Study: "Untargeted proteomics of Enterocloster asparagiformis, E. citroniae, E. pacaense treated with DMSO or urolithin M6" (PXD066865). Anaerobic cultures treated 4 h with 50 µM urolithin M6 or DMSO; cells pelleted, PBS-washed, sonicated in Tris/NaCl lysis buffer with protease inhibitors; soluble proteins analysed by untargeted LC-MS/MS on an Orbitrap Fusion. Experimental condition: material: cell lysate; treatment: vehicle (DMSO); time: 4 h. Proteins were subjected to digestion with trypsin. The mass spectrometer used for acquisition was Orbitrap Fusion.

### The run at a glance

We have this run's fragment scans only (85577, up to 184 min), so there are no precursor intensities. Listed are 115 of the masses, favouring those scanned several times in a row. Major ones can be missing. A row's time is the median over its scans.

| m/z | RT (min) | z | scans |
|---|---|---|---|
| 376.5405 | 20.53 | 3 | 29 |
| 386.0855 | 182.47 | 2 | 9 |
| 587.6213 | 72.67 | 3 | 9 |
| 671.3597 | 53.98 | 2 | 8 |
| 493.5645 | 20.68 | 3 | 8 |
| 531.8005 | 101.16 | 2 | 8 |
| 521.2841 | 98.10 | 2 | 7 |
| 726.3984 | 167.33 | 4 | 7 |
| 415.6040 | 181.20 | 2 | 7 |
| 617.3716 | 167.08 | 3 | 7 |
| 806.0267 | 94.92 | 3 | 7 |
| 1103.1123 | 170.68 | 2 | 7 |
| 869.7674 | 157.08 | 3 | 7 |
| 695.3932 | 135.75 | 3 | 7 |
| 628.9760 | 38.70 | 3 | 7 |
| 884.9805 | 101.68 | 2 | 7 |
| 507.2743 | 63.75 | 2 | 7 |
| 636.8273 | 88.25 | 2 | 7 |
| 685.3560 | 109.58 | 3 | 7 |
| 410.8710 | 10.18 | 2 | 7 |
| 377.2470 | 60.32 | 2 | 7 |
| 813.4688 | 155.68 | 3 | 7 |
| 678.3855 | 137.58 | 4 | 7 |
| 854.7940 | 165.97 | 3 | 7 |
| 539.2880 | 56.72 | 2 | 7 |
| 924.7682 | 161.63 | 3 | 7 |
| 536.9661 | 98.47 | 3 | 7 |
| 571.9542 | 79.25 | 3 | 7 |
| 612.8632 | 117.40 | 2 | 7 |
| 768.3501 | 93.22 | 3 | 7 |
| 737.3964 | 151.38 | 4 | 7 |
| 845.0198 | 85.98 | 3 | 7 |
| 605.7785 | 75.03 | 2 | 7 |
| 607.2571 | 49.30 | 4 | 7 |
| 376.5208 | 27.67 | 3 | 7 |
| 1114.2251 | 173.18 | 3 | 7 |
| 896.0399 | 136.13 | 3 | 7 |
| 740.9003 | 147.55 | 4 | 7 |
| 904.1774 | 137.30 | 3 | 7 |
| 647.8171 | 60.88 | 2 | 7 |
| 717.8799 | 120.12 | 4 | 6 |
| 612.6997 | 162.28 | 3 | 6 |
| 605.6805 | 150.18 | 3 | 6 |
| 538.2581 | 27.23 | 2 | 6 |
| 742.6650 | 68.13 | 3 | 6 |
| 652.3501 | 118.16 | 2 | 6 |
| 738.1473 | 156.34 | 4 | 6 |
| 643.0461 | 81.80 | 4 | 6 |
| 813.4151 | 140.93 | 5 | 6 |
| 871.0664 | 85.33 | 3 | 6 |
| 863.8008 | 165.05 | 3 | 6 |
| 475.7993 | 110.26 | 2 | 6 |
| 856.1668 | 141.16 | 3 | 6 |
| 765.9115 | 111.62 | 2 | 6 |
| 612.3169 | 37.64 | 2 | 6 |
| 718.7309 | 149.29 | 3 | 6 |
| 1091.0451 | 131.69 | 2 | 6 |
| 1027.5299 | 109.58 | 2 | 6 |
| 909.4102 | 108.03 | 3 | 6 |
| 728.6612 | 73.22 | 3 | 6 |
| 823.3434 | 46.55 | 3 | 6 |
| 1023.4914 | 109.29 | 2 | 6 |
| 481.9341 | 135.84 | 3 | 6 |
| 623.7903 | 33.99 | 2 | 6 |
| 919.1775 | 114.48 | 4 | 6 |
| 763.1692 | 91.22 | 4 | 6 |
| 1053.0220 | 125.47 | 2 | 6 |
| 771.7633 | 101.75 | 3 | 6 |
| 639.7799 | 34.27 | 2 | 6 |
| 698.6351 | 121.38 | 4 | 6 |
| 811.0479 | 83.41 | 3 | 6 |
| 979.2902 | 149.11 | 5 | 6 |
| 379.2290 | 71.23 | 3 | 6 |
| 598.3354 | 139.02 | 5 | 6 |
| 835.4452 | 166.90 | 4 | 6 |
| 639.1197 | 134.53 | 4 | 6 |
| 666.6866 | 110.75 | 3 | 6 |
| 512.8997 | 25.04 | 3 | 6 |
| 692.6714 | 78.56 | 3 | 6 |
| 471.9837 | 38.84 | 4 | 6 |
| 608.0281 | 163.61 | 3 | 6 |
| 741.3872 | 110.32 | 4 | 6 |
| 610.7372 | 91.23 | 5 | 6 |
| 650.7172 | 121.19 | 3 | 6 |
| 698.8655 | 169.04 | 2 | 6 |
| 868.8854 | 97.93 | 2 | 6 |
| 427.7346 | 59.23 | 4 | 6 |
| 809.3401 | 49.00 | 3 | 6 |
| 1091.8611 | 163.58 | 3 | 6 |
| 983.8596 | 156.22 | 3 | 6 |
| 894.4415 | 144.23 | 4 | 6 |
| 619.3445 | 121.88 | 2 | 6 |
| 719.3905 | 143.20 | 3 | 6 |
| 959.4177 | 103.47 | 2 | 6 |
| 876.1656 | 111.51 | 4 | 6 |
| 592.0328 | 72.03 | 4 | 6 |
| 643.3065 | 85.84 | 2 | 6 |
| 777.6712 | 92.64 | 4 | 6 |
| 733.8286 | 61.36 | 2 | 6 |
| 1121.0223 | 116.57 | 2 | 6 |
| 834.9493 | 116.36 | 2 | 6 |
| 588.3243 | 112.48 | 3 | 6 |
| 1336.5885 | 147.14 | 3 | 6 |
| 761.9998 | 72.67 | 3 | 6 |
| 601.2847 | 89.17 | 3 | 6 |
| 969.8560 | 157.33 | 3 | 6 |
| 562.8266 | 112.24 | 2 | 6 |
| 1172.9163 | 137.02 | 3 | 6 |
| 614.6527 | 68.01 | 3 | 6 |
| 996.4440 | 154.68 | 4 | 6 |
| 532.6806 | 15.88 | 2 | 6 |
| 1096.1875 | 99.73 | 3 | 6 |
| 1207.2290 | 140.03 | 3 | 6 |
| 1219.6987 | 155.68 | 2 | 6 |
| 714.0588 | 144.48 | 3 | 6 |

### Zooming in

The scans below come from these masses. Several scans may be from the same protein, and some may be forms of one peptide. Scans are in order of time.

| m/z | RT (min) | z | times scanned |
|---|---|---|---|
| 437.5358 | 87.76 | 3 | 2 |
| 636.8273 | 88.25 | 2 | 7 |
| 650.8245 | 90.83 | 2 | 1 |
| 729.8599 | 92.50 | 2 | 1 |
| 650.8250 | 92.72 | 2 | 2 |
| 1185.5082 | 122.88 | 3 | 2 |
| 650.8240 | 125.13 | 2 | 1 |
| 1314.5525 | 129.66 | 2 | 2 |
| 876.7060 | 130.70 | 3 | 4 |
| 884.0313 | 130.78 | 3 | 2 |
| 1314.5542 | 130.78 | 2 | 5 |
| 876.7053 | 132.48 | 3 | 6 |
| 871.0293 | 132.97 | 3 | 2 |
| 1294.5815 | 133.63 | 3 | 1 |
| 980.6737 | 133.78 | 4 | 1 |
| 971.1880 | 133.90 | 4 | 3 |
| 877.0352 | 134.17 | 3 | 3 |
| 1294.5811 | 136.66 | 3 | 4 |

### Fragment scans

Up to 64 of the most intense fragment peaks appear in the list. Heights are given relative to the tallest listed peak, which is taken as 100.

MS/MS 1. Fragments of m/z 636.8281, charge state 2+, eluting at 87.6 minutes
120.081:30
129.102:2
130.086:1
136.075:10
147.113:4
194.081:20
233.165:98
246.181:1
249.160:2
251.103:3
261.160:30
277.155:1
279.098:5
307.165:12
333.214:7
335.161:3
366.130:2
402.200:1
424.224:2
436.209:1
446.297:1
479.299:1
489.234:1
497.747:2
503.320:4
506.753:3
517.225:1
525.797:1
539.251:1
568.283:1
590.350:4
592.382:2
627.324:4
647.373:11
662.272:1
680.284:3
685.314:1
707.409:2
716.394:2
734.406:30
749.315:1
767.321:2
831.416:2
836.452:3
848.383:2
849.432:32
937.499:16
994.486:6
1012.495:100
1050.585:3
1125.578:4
Proposed sequence: FIYDSGSGLSVK - near certain, 99%
From: Glucan-binding YG repeat protein (ABID13_002364, A0ABV2FXG7, Enterocloster citroniae)
Annotated peaks:
120.081,F immonium
129.102,y1-18
130.086,y1-17
136.075,Y immonium
147.113,y1
233.165,a2
246.181,y2
249.160,internal IY-28
251.103,internal YD-28
261.160,b2
277.155,internal IY
279.098,internal YD
333.214,y3
366.130,internal YDS
424.224,b3
446.297,y4
497.747,y10-18(2+)
503.320,y5
506.753,y10(2+)
539.251,b4
590.350,y6
647.373,y7
716.394,y8-18
734.406,y8
831.416,y9-18
849.432,y9
994.486,y10-18
1012.495,y10
1125.578,y11

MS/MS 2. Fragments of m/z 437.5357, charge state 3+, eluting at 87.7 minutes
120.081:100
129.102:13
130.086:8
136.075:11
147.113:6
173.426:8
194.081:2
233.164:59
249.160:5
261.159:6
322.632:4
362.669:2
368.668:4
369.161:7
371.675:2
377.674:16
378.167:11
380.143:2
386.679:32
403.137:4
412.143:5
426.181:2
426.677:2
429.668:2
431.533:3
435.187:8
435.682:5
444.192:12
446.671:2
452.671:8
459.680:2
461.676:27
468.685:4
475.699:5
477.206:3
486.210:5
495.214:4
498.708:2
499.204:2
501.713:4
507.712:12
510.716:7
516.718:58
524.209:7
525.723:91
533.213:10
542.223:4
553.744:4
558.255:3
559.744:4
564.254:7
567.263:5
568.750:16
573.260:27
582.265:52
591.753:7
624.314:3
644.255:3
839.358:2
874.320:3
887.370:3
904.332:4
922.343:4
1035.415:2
Proposed sequence: no reliable match

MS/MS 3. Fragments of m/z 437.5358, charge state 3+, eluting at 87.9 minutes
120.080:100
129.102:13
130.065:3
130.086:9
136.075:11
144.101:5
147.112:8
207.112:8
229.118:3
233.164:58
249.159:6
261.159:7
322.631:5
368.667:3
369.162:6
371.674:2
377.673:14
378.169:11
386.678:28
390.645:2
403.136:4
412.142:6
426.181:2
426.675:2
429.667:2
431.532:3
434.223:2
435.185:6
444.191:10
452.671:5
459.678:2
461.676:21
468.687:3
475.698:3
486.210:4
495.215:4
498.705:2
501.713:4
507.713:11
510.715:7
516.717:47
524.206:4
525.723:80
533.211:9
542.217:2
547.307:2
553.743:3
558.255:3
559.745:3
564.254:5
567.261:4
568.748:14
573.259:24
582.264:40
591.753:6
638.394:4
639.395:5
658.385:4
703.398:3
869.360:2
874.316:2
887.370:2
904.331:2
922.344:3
Proposed sequence: unidentified

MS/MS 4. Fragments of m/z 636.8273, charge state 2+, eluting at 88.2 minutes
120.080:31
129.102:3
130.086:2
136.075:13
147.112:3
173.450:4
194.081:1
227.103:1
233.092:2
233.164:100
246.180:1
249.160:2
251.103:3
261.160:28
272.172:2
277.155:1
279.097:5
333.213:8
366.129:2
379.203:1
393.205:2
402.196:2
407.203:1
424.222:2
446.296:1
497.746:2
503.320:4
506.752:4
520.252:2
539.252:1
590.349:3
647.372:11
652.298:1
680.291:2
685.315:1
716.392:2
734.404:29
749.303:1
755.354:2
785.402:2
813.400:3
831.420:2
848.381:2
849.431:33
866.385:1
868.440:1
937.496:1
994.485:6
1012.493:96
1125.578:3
The same precursor as scan 1. Recurring here: that scan's y5, y6, y7, y8, y9, y10, y10(2+) and y11.
Proposed sequence: FIYDSGSGLSVK - near certain, 99%
From: Glucan-binding YG repeat protein (ABID13_002364, A0ABV2FXG7, Enterocloster citroniae)
Annotated peaks:
120.080,F immonium
129.102,y1-18
130.086,y1-17
136.075,Y immonium
147.112,y1
233.164,a2
246.180,y2
249.160,internal IY-28
251.103,internal YD-28
261.160,b2
277.155,internal IY
279.097,internal YD
333.213,y3
366.129,internal YDS
424.222,b3
446.296,y4
497.746,y10-18(2+)
503.320,y5
506.752,y10(2+)
539.252,b4
590.349,y6
647.372,y7
716.392,y8-18
734.404,y8
831.420,y9-18
849.431,y9
994.485,y10-18
1012.493,y10
1125.578,y11

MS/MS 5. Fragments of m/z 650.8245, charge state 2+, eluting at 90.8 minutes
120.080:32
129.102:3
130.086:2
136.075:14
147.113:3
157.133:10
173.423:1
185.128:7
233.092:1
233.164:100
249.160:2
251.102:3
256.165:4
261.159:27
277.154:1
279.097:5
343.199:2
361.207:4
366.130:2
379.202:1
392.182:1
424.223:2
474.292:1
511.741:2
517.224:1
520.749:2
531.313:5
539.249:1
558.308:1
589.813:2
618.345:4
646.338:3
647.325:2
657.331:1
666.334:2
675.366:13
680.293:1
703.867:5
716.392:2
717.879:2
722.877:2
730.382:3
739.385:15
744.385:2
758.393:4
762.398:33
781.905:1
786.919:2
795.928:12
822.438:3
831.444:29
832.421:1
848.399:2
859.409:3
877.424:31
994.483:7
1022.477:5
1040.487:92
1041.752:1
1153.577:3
Relative to scan 1, the neutral mass is about 27.99 Da heavier. Shared peaks include scan 1's b2, b3, b4 and y1. Moved by the same mass: scan 1's y3 to 361.207, y4 to 474.292, y5 to 531.313, y6 to 618.345, y7 to 675.366.
Proposed sequence: FIYDSGSGLS[Formyl]VK - very likely, 85%; alternatively none of these - long shot, 15%
From: Glucan-binding YG repeat protein (ABID13_002364, A0ABV2FXG7, Enterocloster citroniae)
Annotated peaks:
120.080,F immonium
129.102,y1-18
130.086,y1-17
136.075,Y immonium
147.113,y1
233.164,a2
249.160,internal IY-28
251.102,internal YD-28
261.159,b2
277.154,internal IY
279.097,internal YD
343.199,y3-18
361.207,y3
366.130,internal YDS
392.182,internal IYD
424.223,b3
474.292,y4
511.741,y10-18(2+)
520.749,y10(2+)
531.313,y5
539.249,b4
618.345,y6
675.366,y7
744.385,y8-18
762.398,y8
859.409,y9-18
877.424,y9
1022.477,y10-18
1040.487,y10
1153.577,y11

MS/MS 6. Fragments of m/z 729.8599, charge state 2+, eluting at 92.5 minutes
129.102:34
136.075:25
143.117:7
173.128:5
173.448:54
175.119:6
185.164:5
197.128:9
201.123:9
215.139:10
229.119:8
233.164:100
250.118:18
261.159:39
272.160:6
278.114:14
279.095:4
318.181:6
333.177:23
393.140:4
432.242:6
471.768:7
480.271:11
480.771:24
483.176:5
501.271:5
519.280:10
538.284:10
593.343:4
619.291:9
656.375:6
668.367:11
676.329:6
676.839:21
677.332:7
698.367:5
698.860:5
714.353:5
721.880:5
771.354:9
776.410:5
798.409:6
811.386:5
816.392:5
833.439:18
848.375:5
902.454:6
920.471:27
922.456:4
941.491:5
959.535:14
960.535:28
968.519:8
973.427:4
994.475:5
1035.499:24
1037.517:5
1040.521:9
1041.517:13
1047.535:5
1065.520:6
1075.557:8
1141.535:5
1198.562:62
Relative to scan 1, the neutral mass is about 186.06 Da heavier. Recurring here: scan 1's b2. Moved by the same mass: scan 1's y1 to 333.177 (y3 here), y2 to 432.242 (y4 here), y3 to 519.280 (y5 here), y6 to 776.410 (y8 here), y7 to 833.439 (y9 here).
Proposed sequence: FIYDSGSGLSVKAD - near certain, 99%
From: Glucan-binding YG repeat protein (ABID13_002364, A0ABV2FXG7, Enterocloster citroniae)
Annotated peaks:
136.075,Y immonium
173.128,internal LS-28
201.123,internal LS
233.164,a2
261.159,b2
333.177,y3
432.242,y4
501.271,y5-18
519.280,y5
776.410,y8
833.439,y9
902.454,y10-18
920.471,y10
1035.499,y11
1198.562,y12

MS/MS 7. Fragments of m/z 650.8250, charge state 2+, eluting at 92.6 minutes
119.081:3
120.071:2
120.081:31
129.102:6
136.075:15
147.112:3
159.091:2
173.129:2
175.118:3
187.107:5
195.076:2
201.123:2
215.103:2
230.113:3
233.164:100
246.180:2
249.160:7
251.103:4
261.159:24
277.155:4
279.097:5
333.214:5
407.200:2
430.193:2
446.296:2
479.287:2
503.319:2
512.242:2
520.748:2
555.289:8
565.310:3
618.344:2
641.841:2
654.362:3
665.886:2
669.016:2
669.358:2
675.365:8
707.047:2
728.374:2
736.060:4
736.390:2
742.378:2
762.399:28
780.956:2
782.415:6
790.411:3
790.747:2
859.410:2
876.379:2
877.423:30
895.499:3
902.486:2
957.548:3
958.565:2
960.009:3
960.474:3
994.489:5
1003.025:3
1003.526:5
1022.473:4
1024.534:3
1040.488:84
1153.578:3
The same precursor as scan 5, but 2 min later. A modification may sit on another residue here, which would move the fragments between the two sites. Shared peaks include scan 5's y1, y6, y7, y8, y9, y10, y10(2+) and y11.
Proposed sequence: FIYDSGS[Formyl]GLSVK - very likely, 90%
From: Glucan-binding YG repeat protein (ABID13_002364, A0ABV2FXG7, Enterocloster citroniae)
Annotated peaks:
120.081,F immonium
129.102,y1-18
136.075,Y immonium
147.112,y1
173.129,internal LS-28
187.107,internal SV
201.123,internal LS
233.164,a2
246.180,y2
249.160,internal IY-28
251.103,internal YD-28
261.159,b2
277.155,internal IY
279.097,internal YD
333.214,y3
446.296,y4
503.319,y5
520.748,y10(2+)
618.344,y6
675.365,y7
762.399,y8
859.410,y9-18
877.423,y9
1022.473,y10-18
1040.488,y10
1153.578,y11

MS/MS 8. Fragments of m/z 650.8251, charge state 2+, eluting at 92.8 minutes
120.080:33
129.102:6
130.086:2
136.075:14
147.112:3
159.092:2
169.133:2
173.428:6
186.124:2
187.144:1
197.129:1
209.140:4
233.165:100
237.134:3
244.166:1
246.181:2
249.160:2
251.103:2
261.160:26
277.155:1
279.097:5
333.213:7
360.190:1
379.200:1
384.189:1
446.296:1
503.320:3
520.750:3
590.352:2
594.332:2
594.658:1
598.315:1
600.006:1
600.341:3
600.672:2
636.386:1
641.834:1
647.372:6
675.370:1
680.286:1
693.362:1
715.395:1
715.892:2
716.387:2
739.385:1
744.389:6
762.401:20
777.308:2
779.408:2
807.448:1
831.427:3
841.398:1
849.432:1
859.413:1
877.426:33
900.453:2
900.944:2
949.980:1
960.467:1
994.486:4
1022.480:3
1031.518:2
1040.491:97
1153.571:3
The same precursor as scan 7 and at about the same time. A modification may sit on another residue here, which would move the fragments between the two sites. The peaks in common include that scan's y3, y4, y5, y8, y9, y10, y10(2+) and y11.
Proposed sequence: FIYDS[Formyl]GSGLSVK - very likely, 85%; alternatively none of these - long shot, 15%
From: Glucan-binding YG repeat protein (ABID13_002364, A0ABV2FXG7, Enterocloster citroniae)
Annotated peaks:
120.080,F immonium
129.102,y1-18
130.086,y1-17
136.075,Y immonium
147.112,y1
233.165,a2
246.181,y2
249.160,internal IY-28
251.103,internal YD-28
261.160,b2
277.155,internal IY
279.097,internal YD
333.213,y3
446.296,y4
503.320,y5
520.750,y10(2+)
590.352,y6
647.372,y7
744.389,y8-18
762.401,y8
859.413,y9-18
877.426,y9
1022.480,y10-18
1040.491,y10
1153.571,y11

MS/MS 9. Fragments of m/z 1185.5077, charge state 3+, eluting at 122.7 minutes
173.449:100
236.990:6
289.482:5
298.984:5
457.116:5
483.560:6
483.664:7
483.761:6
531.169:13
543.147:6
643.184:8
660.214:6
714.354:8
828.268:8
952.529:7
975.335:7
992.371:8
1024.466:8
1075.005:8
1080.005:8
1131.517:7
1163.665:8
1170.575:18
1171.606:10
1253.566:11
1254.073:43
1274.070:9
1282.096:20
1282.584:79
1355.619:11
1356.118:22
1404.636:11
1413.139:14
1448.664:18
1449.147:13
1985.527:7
Proposed sequence: ADDNDEANFGPFDTEDDFLANAPKYESQQYK - toss-up, 60%; alternatively none of these - toss-up, 40%
From: Glucan-binding YG repeat protein (ABID13_002364, A0ABV2FXG7, Enterocloster citroniae), if the peptide is right
Annotated peaks:
531.169,b5
643.184,b6-17
660.214,b6
828.268,b8-17
975.335,b9-17
992.371,b9
1131.517,y19(2+)
1170.575,y9
1253.566,y21(2+)
1282.096,y22(2+)
1355.619,y23(2+)
1356.118,y23(2+)+i

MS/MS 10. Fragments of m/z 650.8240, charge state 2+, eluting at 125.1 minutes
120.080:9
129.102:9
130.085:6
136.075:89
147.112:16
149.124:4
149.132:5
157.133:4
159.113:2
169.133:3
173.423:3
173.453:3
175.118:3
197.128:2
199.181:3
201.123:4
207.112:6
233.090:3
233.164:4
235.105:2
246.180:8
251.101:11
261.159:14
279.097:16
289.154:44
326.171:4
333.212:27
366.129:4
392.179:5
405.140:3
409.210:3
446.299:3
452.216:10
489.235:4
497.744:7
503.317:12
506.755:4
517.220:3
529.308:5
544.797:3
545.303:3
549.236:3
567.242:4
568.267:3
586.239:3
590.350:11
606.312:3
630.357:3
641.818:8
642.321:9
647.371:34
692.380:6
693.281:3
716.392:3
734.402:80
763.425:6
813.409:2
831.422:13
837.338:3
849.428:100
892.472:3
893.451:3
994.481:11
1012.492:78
Same precursor as scan 7, but 33 min later. A modification may sit on another residue here, which would move the fragments between the two sites. The peaks in common include scan 7's y1, y2, y3, y4 and y5.
Proposed sequence: [Formyl]-FIYDSGSGLSVK - toss-up, 60%; alternatively none of these - toss-up, 40%
From: Glucan-binding YG repeat protein (ABID13_002364, A0ABV2FXG7, Enterocloster citroniae), if the peptide is right
Annotated peaks:
120.080,F immonium
129.102,y1-18
130.085,y1-17
136.075,Y immonium
147.112,y1
201.123,internal LS
246.180,y2
251.101,internal YD-28
261.159,a2
279.097,internal YD
289.154,b2
333.212,y3
366.129,internal YDS
392.179,internal IYD
446.299,y4
452.216,b3
497.744,y10-18(2+)
503.317,y5
549.236,b4-18
567.242,b4
590.350,y6
641.818,precursor-18(2+)
642.321,precursor-18(2+)+i
647.371,y7
693.281,b6-18
716.392,y8-18
734.402,y8
831.422,y9-18
837.338,b8-18
849.428,y9
994.481,y10-18
1012.492,y10

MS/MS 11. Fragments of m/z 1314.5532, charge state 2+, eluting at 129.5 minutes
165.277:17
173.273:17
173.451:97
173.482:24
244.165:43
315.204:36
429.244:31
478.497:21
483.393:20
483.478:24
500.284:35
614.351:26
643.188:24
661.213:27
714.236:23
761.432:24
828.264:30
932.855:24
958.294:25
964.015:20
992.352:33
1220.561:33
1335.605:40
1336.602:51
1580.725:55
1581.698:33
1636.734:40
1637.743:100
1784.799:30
Proposed sequence: ADDNDEANFGPFDTEDDFLANAPK - very likely, 90%
From: Glucan-binding YG repeat protein (ABID13_002364, A0ABV2FXG7, Enterocloster citroniae)
Annotated peaks:
244.165,y2
315.204,y3
429.244,y4
500.284,y5
643.188,b6-17
828.264,b8-17
992.352,b9
1220.561,y11
1335.605,y12
1336.602,y12+i
1636.734,y15

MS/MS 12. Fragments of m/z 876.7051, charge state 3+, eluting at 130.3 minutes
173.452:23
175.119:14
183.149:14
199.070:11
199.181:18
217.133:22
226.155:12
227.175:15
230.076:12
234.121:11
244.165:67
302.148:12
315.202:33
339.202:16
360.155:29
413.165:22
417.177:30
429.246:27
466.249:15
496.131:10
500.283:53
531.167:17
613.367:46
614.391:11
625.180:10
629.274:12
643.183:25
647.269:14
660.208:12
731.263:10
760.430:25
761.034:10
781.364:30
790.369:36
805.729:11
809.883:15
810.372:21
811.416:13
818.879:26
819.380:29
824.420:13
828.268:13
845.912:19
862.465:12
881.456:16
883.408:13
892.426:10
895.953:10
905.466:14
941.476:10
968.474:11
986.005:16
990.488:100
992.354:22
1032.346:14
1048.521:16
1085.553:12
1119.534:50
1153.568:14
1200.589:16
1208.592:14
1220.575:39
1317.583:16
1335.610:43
The same neutral mass as scan 11, in a different charge state. Shared peaks include scan 11's b9, y2, y3, y4, y5, y11 and y12.
Proposed sequence: ADDNDEANFGPFDTEDDFLANAPK - near certain, 99%
From: Glucan-binding YG repeat protein (ABID13_002364, A0ABV2FXG7, Enterocloster citroniae)
Annotated peaks:
226.155,y2-18
230.076,internal DN
244.165,y2
302.148,internal FGP
315.202,y3
360.155,internal PFD
417.177,internal GPFD
429.246,y4
500.283,y5
531.167,b5
613.367,y6
643.183,b6-17
660.208,b6
760.430,y7
781.364,y14-18(2+)
790.369,y14(2+)
809.883,y15-18(2+)
810.372,y15-17(2+)
818.879,y15(2+)
819.380,y15(2+)+i
828.268,b8-17
883.408,y16-18(2+)
990.488,y9
992.354,b9
1032.346,b10-17
1119.534,y10
1220.575,y11
1317.583,y12-18
1335.610,y12

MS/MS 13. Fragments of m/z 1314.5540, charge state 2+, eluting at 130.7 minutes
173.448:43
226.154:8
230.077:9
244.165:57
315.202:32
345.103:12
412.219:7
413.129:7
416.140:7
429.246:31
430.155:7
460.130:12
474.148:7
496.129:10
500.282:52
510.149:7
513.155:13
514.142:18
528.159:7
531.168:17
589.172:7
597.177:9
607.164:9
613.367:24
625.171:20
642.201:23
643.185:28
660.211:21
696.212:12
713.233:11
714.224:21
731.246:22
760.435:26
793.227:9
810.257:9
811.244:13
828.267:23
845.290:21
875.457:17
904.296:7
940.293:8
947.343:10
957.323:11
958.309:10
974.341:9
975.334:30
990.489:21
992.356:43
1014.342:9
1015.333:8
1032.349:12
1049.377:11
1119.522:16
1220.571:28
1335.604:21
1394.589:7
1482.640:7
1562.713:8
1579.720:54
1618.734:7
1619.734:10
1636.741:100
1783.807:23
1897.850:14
The same neutral mass as scan 12, in a different charge state and at about the same time. Recurring here: that scan's y4, y5, y6, y7, y9, y10, y11 and y12.
Proposed sequence: ADDNDEANFGPFDTEDDFLANAPK - near certain, 99%
From: Glucan-binding YG repeat protein (ABID13_002364, A0ABV2FXG7, Enterocloster citroniae)
Annotated peaks:
226.154,y2-18
230.077,internal DN
244.165,y2
315.202,y3
345.103,internal DDN
412.219,y4-17
416.140,b4
429.246,y4
430.155,internal NDEA
460.130,internal DDND
474.148,internal DNDE
500.282,y5
513.155,b5-18
514.142,b5-17
531.168,b5
613.367,y6
642.201,b6-18
643.185,b6-17
660.211,b6
713.233,b7-18
714.224,b7-17
731.246,b7
760.435,y7
828.267,b8-17
845.290,b8
875.457,y8
974.341,b9-18
975.334,b9-17
990.489,y9
992.356,b9
1032.349,b10-17
1049.377,b10
1119.522,y10
1220.571,y11
1335.604,y12
1562.713,y14-17
1579.720,y14
1618.734,y15-18
1619.734,y15-17
1636.741,y15
1783.807,y16
1897.850,y17

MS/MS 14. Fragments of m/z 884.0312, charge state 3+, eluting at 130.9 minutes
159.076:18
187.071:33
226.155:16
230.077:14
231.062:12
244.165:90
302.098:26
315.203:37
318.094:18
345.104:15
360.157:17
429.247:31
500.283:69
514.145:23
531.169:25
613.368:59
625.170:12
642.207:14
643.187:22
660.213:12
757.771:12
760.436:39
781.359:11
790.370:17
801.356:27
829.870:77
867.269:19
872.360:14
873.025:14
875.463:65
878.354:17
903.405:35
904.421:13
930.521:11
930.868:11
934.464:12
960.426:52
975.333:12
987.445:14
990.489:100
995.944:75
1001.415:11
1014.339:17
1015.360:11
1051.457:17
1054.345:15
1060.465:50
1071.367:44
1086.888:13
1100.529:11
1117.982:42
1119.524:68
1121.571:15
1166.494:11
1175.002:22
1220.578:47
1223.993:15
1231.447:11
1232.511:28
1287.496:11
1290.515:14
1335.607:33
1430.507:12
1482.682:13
Proposed sequence: no confident match

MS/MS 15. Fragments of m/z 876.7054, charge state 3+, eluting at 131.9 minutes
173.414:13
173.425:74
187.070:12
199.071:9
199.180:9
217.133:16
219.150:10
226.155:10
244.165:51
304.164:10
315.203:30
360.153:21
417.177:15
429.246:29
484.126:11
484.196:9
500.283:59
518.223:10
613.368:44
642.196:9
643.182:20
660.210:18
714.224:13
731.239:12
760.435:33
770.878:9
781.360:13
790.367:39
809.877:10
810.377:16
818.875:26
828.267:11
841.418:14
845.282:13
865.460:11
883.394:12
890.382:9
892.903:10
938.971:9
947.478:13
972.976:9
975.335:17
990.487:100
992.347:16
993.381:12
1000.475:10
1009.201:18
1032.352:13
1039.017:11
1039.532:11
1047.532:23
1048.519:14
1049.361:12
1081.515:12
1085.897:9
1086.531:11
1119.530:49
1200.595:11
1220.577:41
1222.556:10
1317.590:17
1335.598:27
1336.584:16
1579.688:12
The same precursor as scan 12, but 2 min later. The peaks in common include that scan's y6, y7, y9, y10, y11, y12, y14(2+) and y15(2+).
Proposed sequence: ADDNDEANFGPFDTEDDFLANAPK - near certain, 99%
From: Glucan-binding YG repeat protein (ABID13_002364, A0ABV2FXG7, Enterocloster citroniae)
Annotated peaks:
187.070,b2
226.155,y2-18
244.165,y2
315.203,y3
360.153,internal PFD
417.177,internal GPFD
429.246,y4
500.283,y5
613.368,y6
642.196,b6-18
643.182,b6-17
660.210,b6
714.224,b7-17
731.239,b7
760.435,y7
781.360,y14-18(2+)
790.367,y14(2+)
809.877,y15-18(2+)
810.377,y15-18(2+)+i
818.875,y15(2+)
828.267,b8-17
845.282,b8
883.394,y16-18(2+)
975.335,b9-17
990.487,y9
992.347,b9
1032.352,b10-17
1119.530,y10
1220.577,y11
1317.590,y12-18
1335.598,y12

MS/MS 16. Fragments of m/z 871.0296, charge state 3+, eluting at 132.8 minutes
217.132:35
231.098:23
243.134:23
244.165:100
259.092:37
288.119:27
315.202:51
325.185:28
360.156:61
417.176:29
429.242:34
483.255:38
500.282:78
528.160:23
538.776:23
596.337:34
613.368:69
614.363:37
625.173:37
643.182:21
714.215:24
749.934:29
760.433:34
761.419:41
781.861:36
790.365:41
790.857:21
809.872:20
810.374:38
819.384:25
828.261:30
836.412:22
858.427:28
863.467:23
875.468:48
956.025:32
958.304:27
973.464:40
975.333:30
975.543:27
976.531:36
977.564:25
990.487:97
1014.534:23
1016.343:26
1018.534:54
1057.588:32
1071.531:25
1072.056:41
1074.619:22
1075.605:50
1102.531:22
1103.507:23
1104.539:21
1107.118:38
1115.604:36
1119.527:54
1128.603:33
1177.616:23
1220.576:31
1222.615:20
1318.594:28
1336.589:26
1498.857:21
Proposed sequence: unassigned

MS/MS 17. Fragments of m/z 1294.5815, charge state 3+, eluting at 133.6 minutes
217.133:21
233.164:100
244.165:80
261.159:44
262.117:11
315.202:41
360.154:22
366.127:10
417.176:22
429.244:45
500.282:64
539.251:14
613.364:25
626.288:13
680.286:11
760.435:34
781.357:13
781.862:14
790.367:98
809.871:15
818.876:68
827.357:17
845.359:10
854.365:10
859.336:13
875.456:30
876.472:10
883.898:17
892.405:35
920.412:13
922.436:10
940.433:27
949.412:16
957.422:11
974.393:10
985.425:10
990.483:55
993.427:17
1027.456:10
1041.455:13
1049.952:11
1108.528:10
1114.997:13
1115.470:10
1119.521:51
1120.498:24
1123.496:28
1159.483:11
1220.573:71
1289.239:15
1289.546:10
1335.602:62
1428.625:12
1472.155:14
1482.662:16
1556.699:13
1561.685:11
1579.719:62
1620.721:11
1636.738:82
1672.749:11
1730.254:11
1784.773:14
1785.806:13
Against scan 15, the neutral mass is about 1253.63 Da heavier. The peaks in common include scan 15's y6, y7, y9, y10, y11, y12, y14(2+) and y15(2+).
Proposed sequence: FIYDSGSGLSVKADDNDEANFGPFDTEDDFLANAPK - near certain, 99%
From: Glucan-binding YG repeat protein (ABID13_002364, A0ABV2FXG7, Enterocloster citroniae)
Annotated peaks:
233.164,a2
244.165,y2
261.159,b2
262.117,internal NF
315.202,y3
360.154,internal PFD
366.127,internal YDS
417.176,internal GPFD
429.244,y4
500.282,y5
539.251,b4
613.364,y6
626.288,b5
760.435,y7
781.357,y14-18(2+)
781.862,y14-17(2+)
790.367,y14(2+)
809.871,y15-18(2+)
818.876,y15(2+)
827.357,b8
875.456,y8
883.898,b17-18(2+)
892.405,y16(2+)
922.436,b9-18
940.433,b9
957.422,b18(2+)
990.483,y9
1027.456,b10
1041.455,b20-17(2+)
1049.952,b20(2+)
1108.528,b11-18
1114.997,b21-17(2+)
1119.521,y10
1123.496,b21(2+)
1220.573,y11
1335.602,y12
1482.662,y13
1556.699,y29(2+)
1579.719,y14
1636.738,y15
1784.773,b17

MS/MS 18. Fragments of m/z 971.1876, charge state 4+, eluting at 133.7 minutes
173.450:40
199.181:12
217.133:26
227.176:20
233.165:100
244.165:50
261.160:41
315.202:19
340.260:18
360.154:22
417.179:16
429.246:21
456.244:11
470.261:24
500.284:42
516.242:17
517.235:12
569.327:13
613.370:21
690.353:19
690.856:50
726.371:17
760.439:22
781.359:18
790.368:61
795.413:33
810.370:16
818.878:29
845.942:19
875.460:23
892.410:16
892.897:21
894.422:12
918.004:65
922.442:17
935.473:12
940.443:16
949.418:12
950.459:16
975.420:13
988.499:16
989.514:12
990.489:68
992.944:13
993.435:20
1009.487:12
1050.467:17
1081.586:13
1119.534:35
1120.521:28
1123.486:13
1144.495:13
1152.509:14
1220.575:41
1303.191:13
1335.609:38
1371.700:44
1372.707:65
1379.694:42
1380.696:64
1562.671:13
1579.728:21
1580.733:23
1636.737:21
The same neutral mass as scan 17, at another charge and at about the same time. Shared peaks include scan 17's y10, y11, y12, y14, y14(2+), y15, y15(2+) and y16(2+).
Proposed sequence: FIYDSGSGLSVKADDNDEANFGPFDTEDDFLANAPK - near certain, 99%
From: Glucan-binding YG repeat protein (ABID13_002364, A0ABV2FXG7, Enterocloster citroniae)
Annotated peaks:
233.165,a2
244.165,y2
261.160,b2
315.202,y3
360.154,internal PFD
417.179,internal GPFD
429.246,y4
500.284,y5
613.370,y6
760.439,y7
781.359,y14-18(2+)
790.368,y14(2+)
810.370,y15-17(2+)
818.878,y15(2+)
875.460,y8
892.410,y16(2+)
892.897,b17(2+)
922.442,b9-18
940.443,b9
990.489,y9
992.944,b19(2+)
1119.534,y10
1123.486,b21(2+)
1220.575,y11
1335.609,y12
1579.728,y14
1580.733,y14+i
1636.737,y15

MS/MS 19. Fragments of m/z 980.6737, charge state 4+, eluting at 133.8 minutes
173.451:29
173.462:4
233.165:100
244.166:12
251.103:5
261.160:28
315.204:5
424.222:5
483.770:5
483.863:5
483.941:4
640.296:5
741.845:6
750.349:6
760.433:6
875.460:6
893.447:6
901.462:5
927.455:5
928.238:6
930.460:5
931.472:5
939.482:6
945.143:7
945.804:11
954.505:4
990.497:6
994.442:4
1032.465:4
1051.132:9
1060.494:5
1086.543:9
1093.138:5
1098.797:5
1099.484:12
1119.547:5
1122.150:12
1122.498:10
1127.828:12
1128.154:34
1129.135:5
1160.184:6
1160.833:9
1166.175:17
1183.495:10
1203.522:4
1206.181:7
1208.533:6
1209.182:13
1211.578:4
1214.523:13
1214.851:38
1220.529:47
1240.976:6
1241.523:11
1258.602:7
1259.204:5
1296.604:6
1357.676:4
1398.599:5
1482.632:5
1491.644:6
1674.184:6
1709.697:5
Proposed sequence: FIYDSGSGLSVKADDNDEANFGPFDTEDDFLANAPK with a calcium ion in place of two protons (+37.947 Da); the site is not settled - toss-up, 40%; alternatively none of these - toss-up, 60%
From: Glucan-binding YG repeat protein (ABID13_002364, A0ABV2FXG7, Enterocloster citroniae), if the peptide is right
Annotated peaks:
233.165,a2
244.166,y2
261.160,b2
315.204,y3
424.222,b3
741.845,y13(2+)
760.433,y7
875.460,y8
990.497,y9
1098.797,y31(3+)
1119.547,y10
1127.828,y32(3+)
1128.154,y32(3+)+i
1166.175,y33(3+)
1220.529,y34(3+)

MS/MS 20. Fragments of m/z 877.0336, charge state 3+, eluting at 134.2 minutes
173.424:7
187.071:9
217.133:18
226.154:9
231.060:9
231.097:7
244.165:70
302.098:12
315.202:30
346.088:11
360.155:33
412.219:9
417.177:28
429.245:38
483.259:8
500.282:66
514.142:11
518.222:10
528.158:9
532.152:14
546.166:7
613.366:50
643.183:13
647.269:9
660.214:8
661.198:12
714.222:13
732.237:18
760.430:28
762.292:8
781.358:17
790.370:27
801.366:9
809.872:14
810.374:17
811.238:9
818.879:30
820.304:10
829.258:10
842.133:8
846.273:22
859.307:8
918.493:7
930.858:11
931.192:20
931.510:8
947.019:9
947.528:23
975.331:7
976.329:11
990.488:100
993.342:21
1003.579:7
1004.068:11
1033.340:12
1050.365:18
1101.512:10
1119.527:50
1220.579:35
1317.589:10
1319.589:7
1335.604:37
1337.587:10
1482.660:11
Relative to scan 15, the neutral mass is about 0.98 Da heavier. The peaks in common include scan 15's y6, y7, y9, y10, y11, y12, y14(2+) and y15(2+). Moved by the same mass: that scan's b6 to 661.198, b7 to 732.237, b8 to 846.273, b9 to 993.342.
Proposed sequence: ADDN[Deamidated]DEANFGPFDTEDDFLANAPK - very likely, 95%
From: Glucan-binding YG repeat protein (ABID13_002364, A0ABV2FXG7, Enterocloster citroniae)
Annotated peaks:
187.071,b2
226.154,y2-18
231.060,internal DD
231.097,internal TE
244.165,y2
302.098,b3
315.202,y3
346.088,internal DDN[Deamidated]
360.155,internal PFD
412.219,y4-17
417.177,internal GPFD
429.245,y4
483.259,y5-17
500.282,y5
514.142,b5-18
532.152,b5
613.366,y6
643.183,b6-18
661.198,b6
714.222,b7-18
732.237,b7
760.430,y7
781.358,y14-18(2+)
790.370,y14(2+)
809.872,y15-18(2+)
810.374,y15-18(2+)+i
818.879,y15(2+)
846.273,b8
975.331,b9-18
990.488,y9
993.342,b9
1033.340,b10-17
1050.365,b10
1101.512,y10-18
1119.527,y10
1220.579,y11
1317.589,y12-18
1335.604,y12
1482.660,y13

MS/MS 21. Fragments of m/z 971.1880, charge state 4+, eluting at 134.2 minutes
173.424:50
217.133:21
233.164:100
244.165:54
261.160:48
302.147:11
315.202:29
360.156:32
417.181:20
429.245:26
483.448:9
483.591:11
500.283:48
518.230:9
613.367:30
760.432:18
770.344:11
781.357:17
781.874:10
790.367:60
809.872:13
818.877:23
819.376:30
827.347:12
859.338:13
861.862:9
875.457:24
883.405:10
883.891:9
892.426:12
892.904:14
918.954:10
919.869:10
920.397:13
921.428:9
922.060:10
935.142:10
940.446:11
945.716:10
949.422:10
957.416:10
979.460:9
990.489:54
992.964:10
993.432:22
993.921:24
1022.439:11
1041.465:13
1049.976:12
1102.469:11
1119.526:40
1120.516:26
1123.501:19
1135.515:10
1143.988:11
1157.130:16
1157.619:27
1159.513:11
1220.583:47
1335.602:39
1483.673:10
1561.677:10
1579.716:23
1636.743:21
Same neutral mass as scan 17, in a different charge state. Recurring here: that scan's y9, y10, y11, y12, y14, y14(2+), y15 and y15(2+).
Proposed sequence: FIYDSGSGLSVKADDNDEANFGPFDTEDDFLANAPK - near certain, 99%
From: Glucan-binding YG repeat protein (ABID13_002364, A0ABV2FXG7, Enterocloster citroniae)
Annotated peaks:
233.164,a2
244.165,y2
261.160,b2
302.147,internal FGP
315.202,y3
360.156,internal PFD
429.245,y4
500.283,y5
613.367,y6
760.432,y7
770.344,b7
781.357,y14-18(2+)
790.367,y14(2+)
809.872,y15-18(2+)
818.877,y15(2+)
819.376,y15(2+)+i
827.347,b8
875.457,y8
883.405,y16-18(2+)
883.891,b17-18(2+)
892.426,y16(2+)
892.904,b17(2+)
940.446,b9
949.422,y17(2+)
957.416,b18(2+)
990.489,y9
1041.465,b20-17(2+)
1049.976,b20(2+)
1119.526,y10
1123.501,b21(2+)
1220.583,y11
1335.602,y12
1561.677,b29(2+)
1579.716,y14
1636.743,y15

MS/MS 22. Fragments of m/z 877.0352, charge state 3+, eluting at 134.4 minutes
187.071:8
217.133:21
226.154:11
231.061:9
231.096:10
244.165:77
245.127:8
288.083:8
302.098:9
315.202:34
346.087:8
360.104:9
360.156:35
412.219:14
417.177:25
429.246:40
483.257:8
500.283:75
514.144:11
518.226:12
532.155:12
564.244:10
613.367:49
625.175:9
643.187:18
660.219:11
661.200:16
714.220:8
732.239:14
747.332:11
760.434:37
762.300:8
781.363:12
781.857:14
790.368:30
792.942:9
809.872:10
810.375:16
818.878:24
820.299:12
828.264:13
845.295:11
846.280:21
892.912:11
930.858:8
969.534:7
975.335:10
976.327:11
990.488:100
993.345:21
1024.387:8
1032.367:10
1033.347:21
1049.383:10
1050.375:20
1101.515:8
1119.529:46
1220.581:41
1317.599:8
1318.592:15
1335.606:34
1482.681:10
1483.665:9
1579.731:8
The same precursor as scan 20 and at about the same time. Recurring here: that scan's y7, y9, y10, y11, y12, y13, y14(2+) and y15(2+).
Proposed sequence: ADDN[Deamidated]DEANFGPFDTEDDFLANAPK - near certain, 98%
From: Glucan-binding YG repeat protein (ABID13_002364, A0ABV2FXG7, Enterocloster citroniae)
Annotated peaks:
187.071,b2
217.133,internal PF-28
226.154,y2-18
231.061,internal DD
231.096,internal TE
244.165,y2
245.127,internal PF
302.098,b3
315.202,y3
346.087,internal DDN[Deamidated]
360.104,internal N[Deamidated]DE
360.156,internal PFD
412.219,y4-17
417.177,internal GPFD
429.246,y4
483.257,y5-17
500.283,y5
514.144,b5-18
532.155,b5
613.367,y6
643.187,b6-18
661.200,b6
714.220,b7-18
732.239,b7
760.434,y7
781.363,y14-18(2+)
781.857,y14-17(2+)
790.368,y14(2+)
809.872,y15-18(2+)
810.375,y15-17(2+)
818.878,y15(2+)
828.264,b8-18
846.280,b8
975.335,b9-18
976.327,b9-17
990.488,y9
993.345,b9
1032.367,b10-18
1033.347,b10-17
1050.375,b10
1101.515,y10-18
1119.529,y10
1220.581,y11
1317.599,y12-18
1318.592,y12-17
1335.606,y12
1482.681,y13
1579.731,y14

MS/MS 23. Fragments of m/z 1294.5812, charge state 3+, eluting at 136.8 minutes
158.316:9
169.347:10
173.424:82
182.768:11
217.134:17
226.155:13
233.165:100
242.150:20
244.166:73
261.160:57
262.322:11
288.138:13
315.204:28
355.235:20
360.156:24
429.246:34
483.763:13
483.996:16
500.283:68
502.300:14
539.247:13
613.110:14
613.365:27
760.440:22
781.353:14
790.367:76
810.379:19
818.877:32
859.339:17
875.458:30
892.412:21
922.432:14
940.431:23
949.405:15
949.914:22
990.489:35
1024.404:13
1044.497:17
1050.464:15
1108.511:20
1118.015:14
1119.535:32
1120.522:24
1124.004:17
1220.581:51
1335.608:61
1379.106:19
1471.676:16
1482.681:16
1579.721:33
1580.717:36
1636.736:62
The same neutral mass as scan 18, in a different charge state, but 3 min later. The peaks in common include that scan's y10, y11, y12, y14, y14(2+), y15, y15(2+) and y16(2+).
Proposed sequence: FIYDSGSGLSVKADDNDEANFGPFDTEDDFLANAPK - near certain, 99%
From: Glucan-binding YG repeat protein (ABID13_002364, A0ABV2FXG7, Enterocloster citroniae)
Annotated peaks:
226.155,y2-18
233.165,a2
244.166,y2
261.160,b2
315.204,y3
360.156,internal PFD
429.246,y4
500.283,y5
539.247,b4
613.365,y6
760.440,y7
781.353,y14-18(2+)
790.367,y14(2+)
818.877,y15(2+)
875.458,y8
892.412,y16(2+)
922.432,b9-18
940.431,b9
990.489,y9
1119.535,y10
1220.581,y11
1335.608,y12
1482.681,y13
1579.721,y14
1580.717,y14+i
1636.736,y15

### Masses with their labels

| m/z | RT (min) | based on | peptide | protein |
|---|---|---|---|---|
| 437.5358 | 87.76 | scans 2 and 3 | not assigned | - |
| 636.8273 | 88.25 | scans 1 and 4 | FIYDSGSGLSVK | Glucan-binding YG repeat protein (A0ABV2FXG7) |
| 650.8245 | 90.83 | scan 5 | FIYDSGSGLS[Formyl]VK | Glucan-binding YG repeat protein (A0ABV2FXG7) |
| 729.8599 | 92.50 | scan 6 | FIYDSGSGLSVKAD | Glucan-binding YG repeat protein (A0ABV2FXG7) |
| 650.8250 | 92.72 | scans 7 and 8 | FIYDSGS[Formyl]GLSVK | Glucan-binding YG repeat protein (A0ABV2FXG7) |
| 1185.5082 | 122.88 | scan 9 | ADDNDEANFGPFDTEDDFLANAPKYESQQYK (uncertain) | Glucan-binding YG repeat protein (A0ABV2FXG7), if the peptide is right |
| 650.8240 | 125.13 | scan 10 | [Formyl]-FIYDSGSGLSVK (uncertain) | Glucan-binding YG repeat protein (A0ABV2FXG7), if the peptide is right |
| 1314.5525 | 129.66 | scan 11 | ADDNDEANFGPFDTEDDFLANAPK | Glucan-binding YG repeat protein (A0ABV2FXG7) |
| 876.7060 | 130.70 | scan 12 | ADDNDEANFGPFDTEDDFLANAPK | Glucan-binding YG repeat protein (A0ABV2FXG7) |
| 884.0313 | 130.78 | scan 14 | not assigned | - |
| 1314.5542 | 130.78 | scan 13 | ADDNDEANFGPFDTEDDFLANAPK | Glucan-binding YG repeat protein (A0ABV2FXG7) |
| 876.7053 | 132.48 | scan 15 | ADDNDEANFGPFDTEDDFLANAPK | Glucan-binding YG repeat protein (A0ABV2FXG7) |
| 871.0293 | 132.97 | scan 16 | not assigned | - |
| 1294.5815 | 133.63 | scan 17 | FIYDSGSGLSVKADDNDEANFGPFDTEDDFLANAPK | Glucan-binding YG repeat protein (A0ABV2FXG7) |
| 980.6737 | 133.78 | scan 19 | FIYDSGSGLSVKADDNDEANFGPFDTEDDFLANAPK with a calcium ion in place of two protons (+37.947 Da) (unlocalised) (only a guess) | Glucan-binding YG repeat protein (A0ABV2FXG7), if the peptide is right |
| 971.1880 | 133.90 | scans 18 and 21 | FIYDSGSGLSVKADDNDEANFGPFDTEDDFLANAPK | Glucan-binding YG repeat protein (A0ABV2FXG7) |
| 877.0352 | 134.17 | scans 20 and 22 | ADDN[Deamidated]DEANFGPFDTEDDFLANAPK | Glucan-binding YG repeat protein (A0ABV2FXG7) |
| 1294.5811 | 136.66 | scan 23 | FIYDSGSGLSVKADDNDEANFGPFDTEDDFLANAPK | Glucan-binding YG repeat protein (A0ABV2FXG7) |

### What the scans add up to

- Scans 1, 4, 5, 6, 7, 8, 11, 12, 13, 15, 17, 18, 20, 21, 22 and 23: 4 peptides of Glucan-binding YG repeat protein (ABID13_002364, A0ABV2FXG7, Enterocloster citroniae). These scans cover residues 366-401 of its 583 residues. Scans 9, 10 and 19 may belong here too.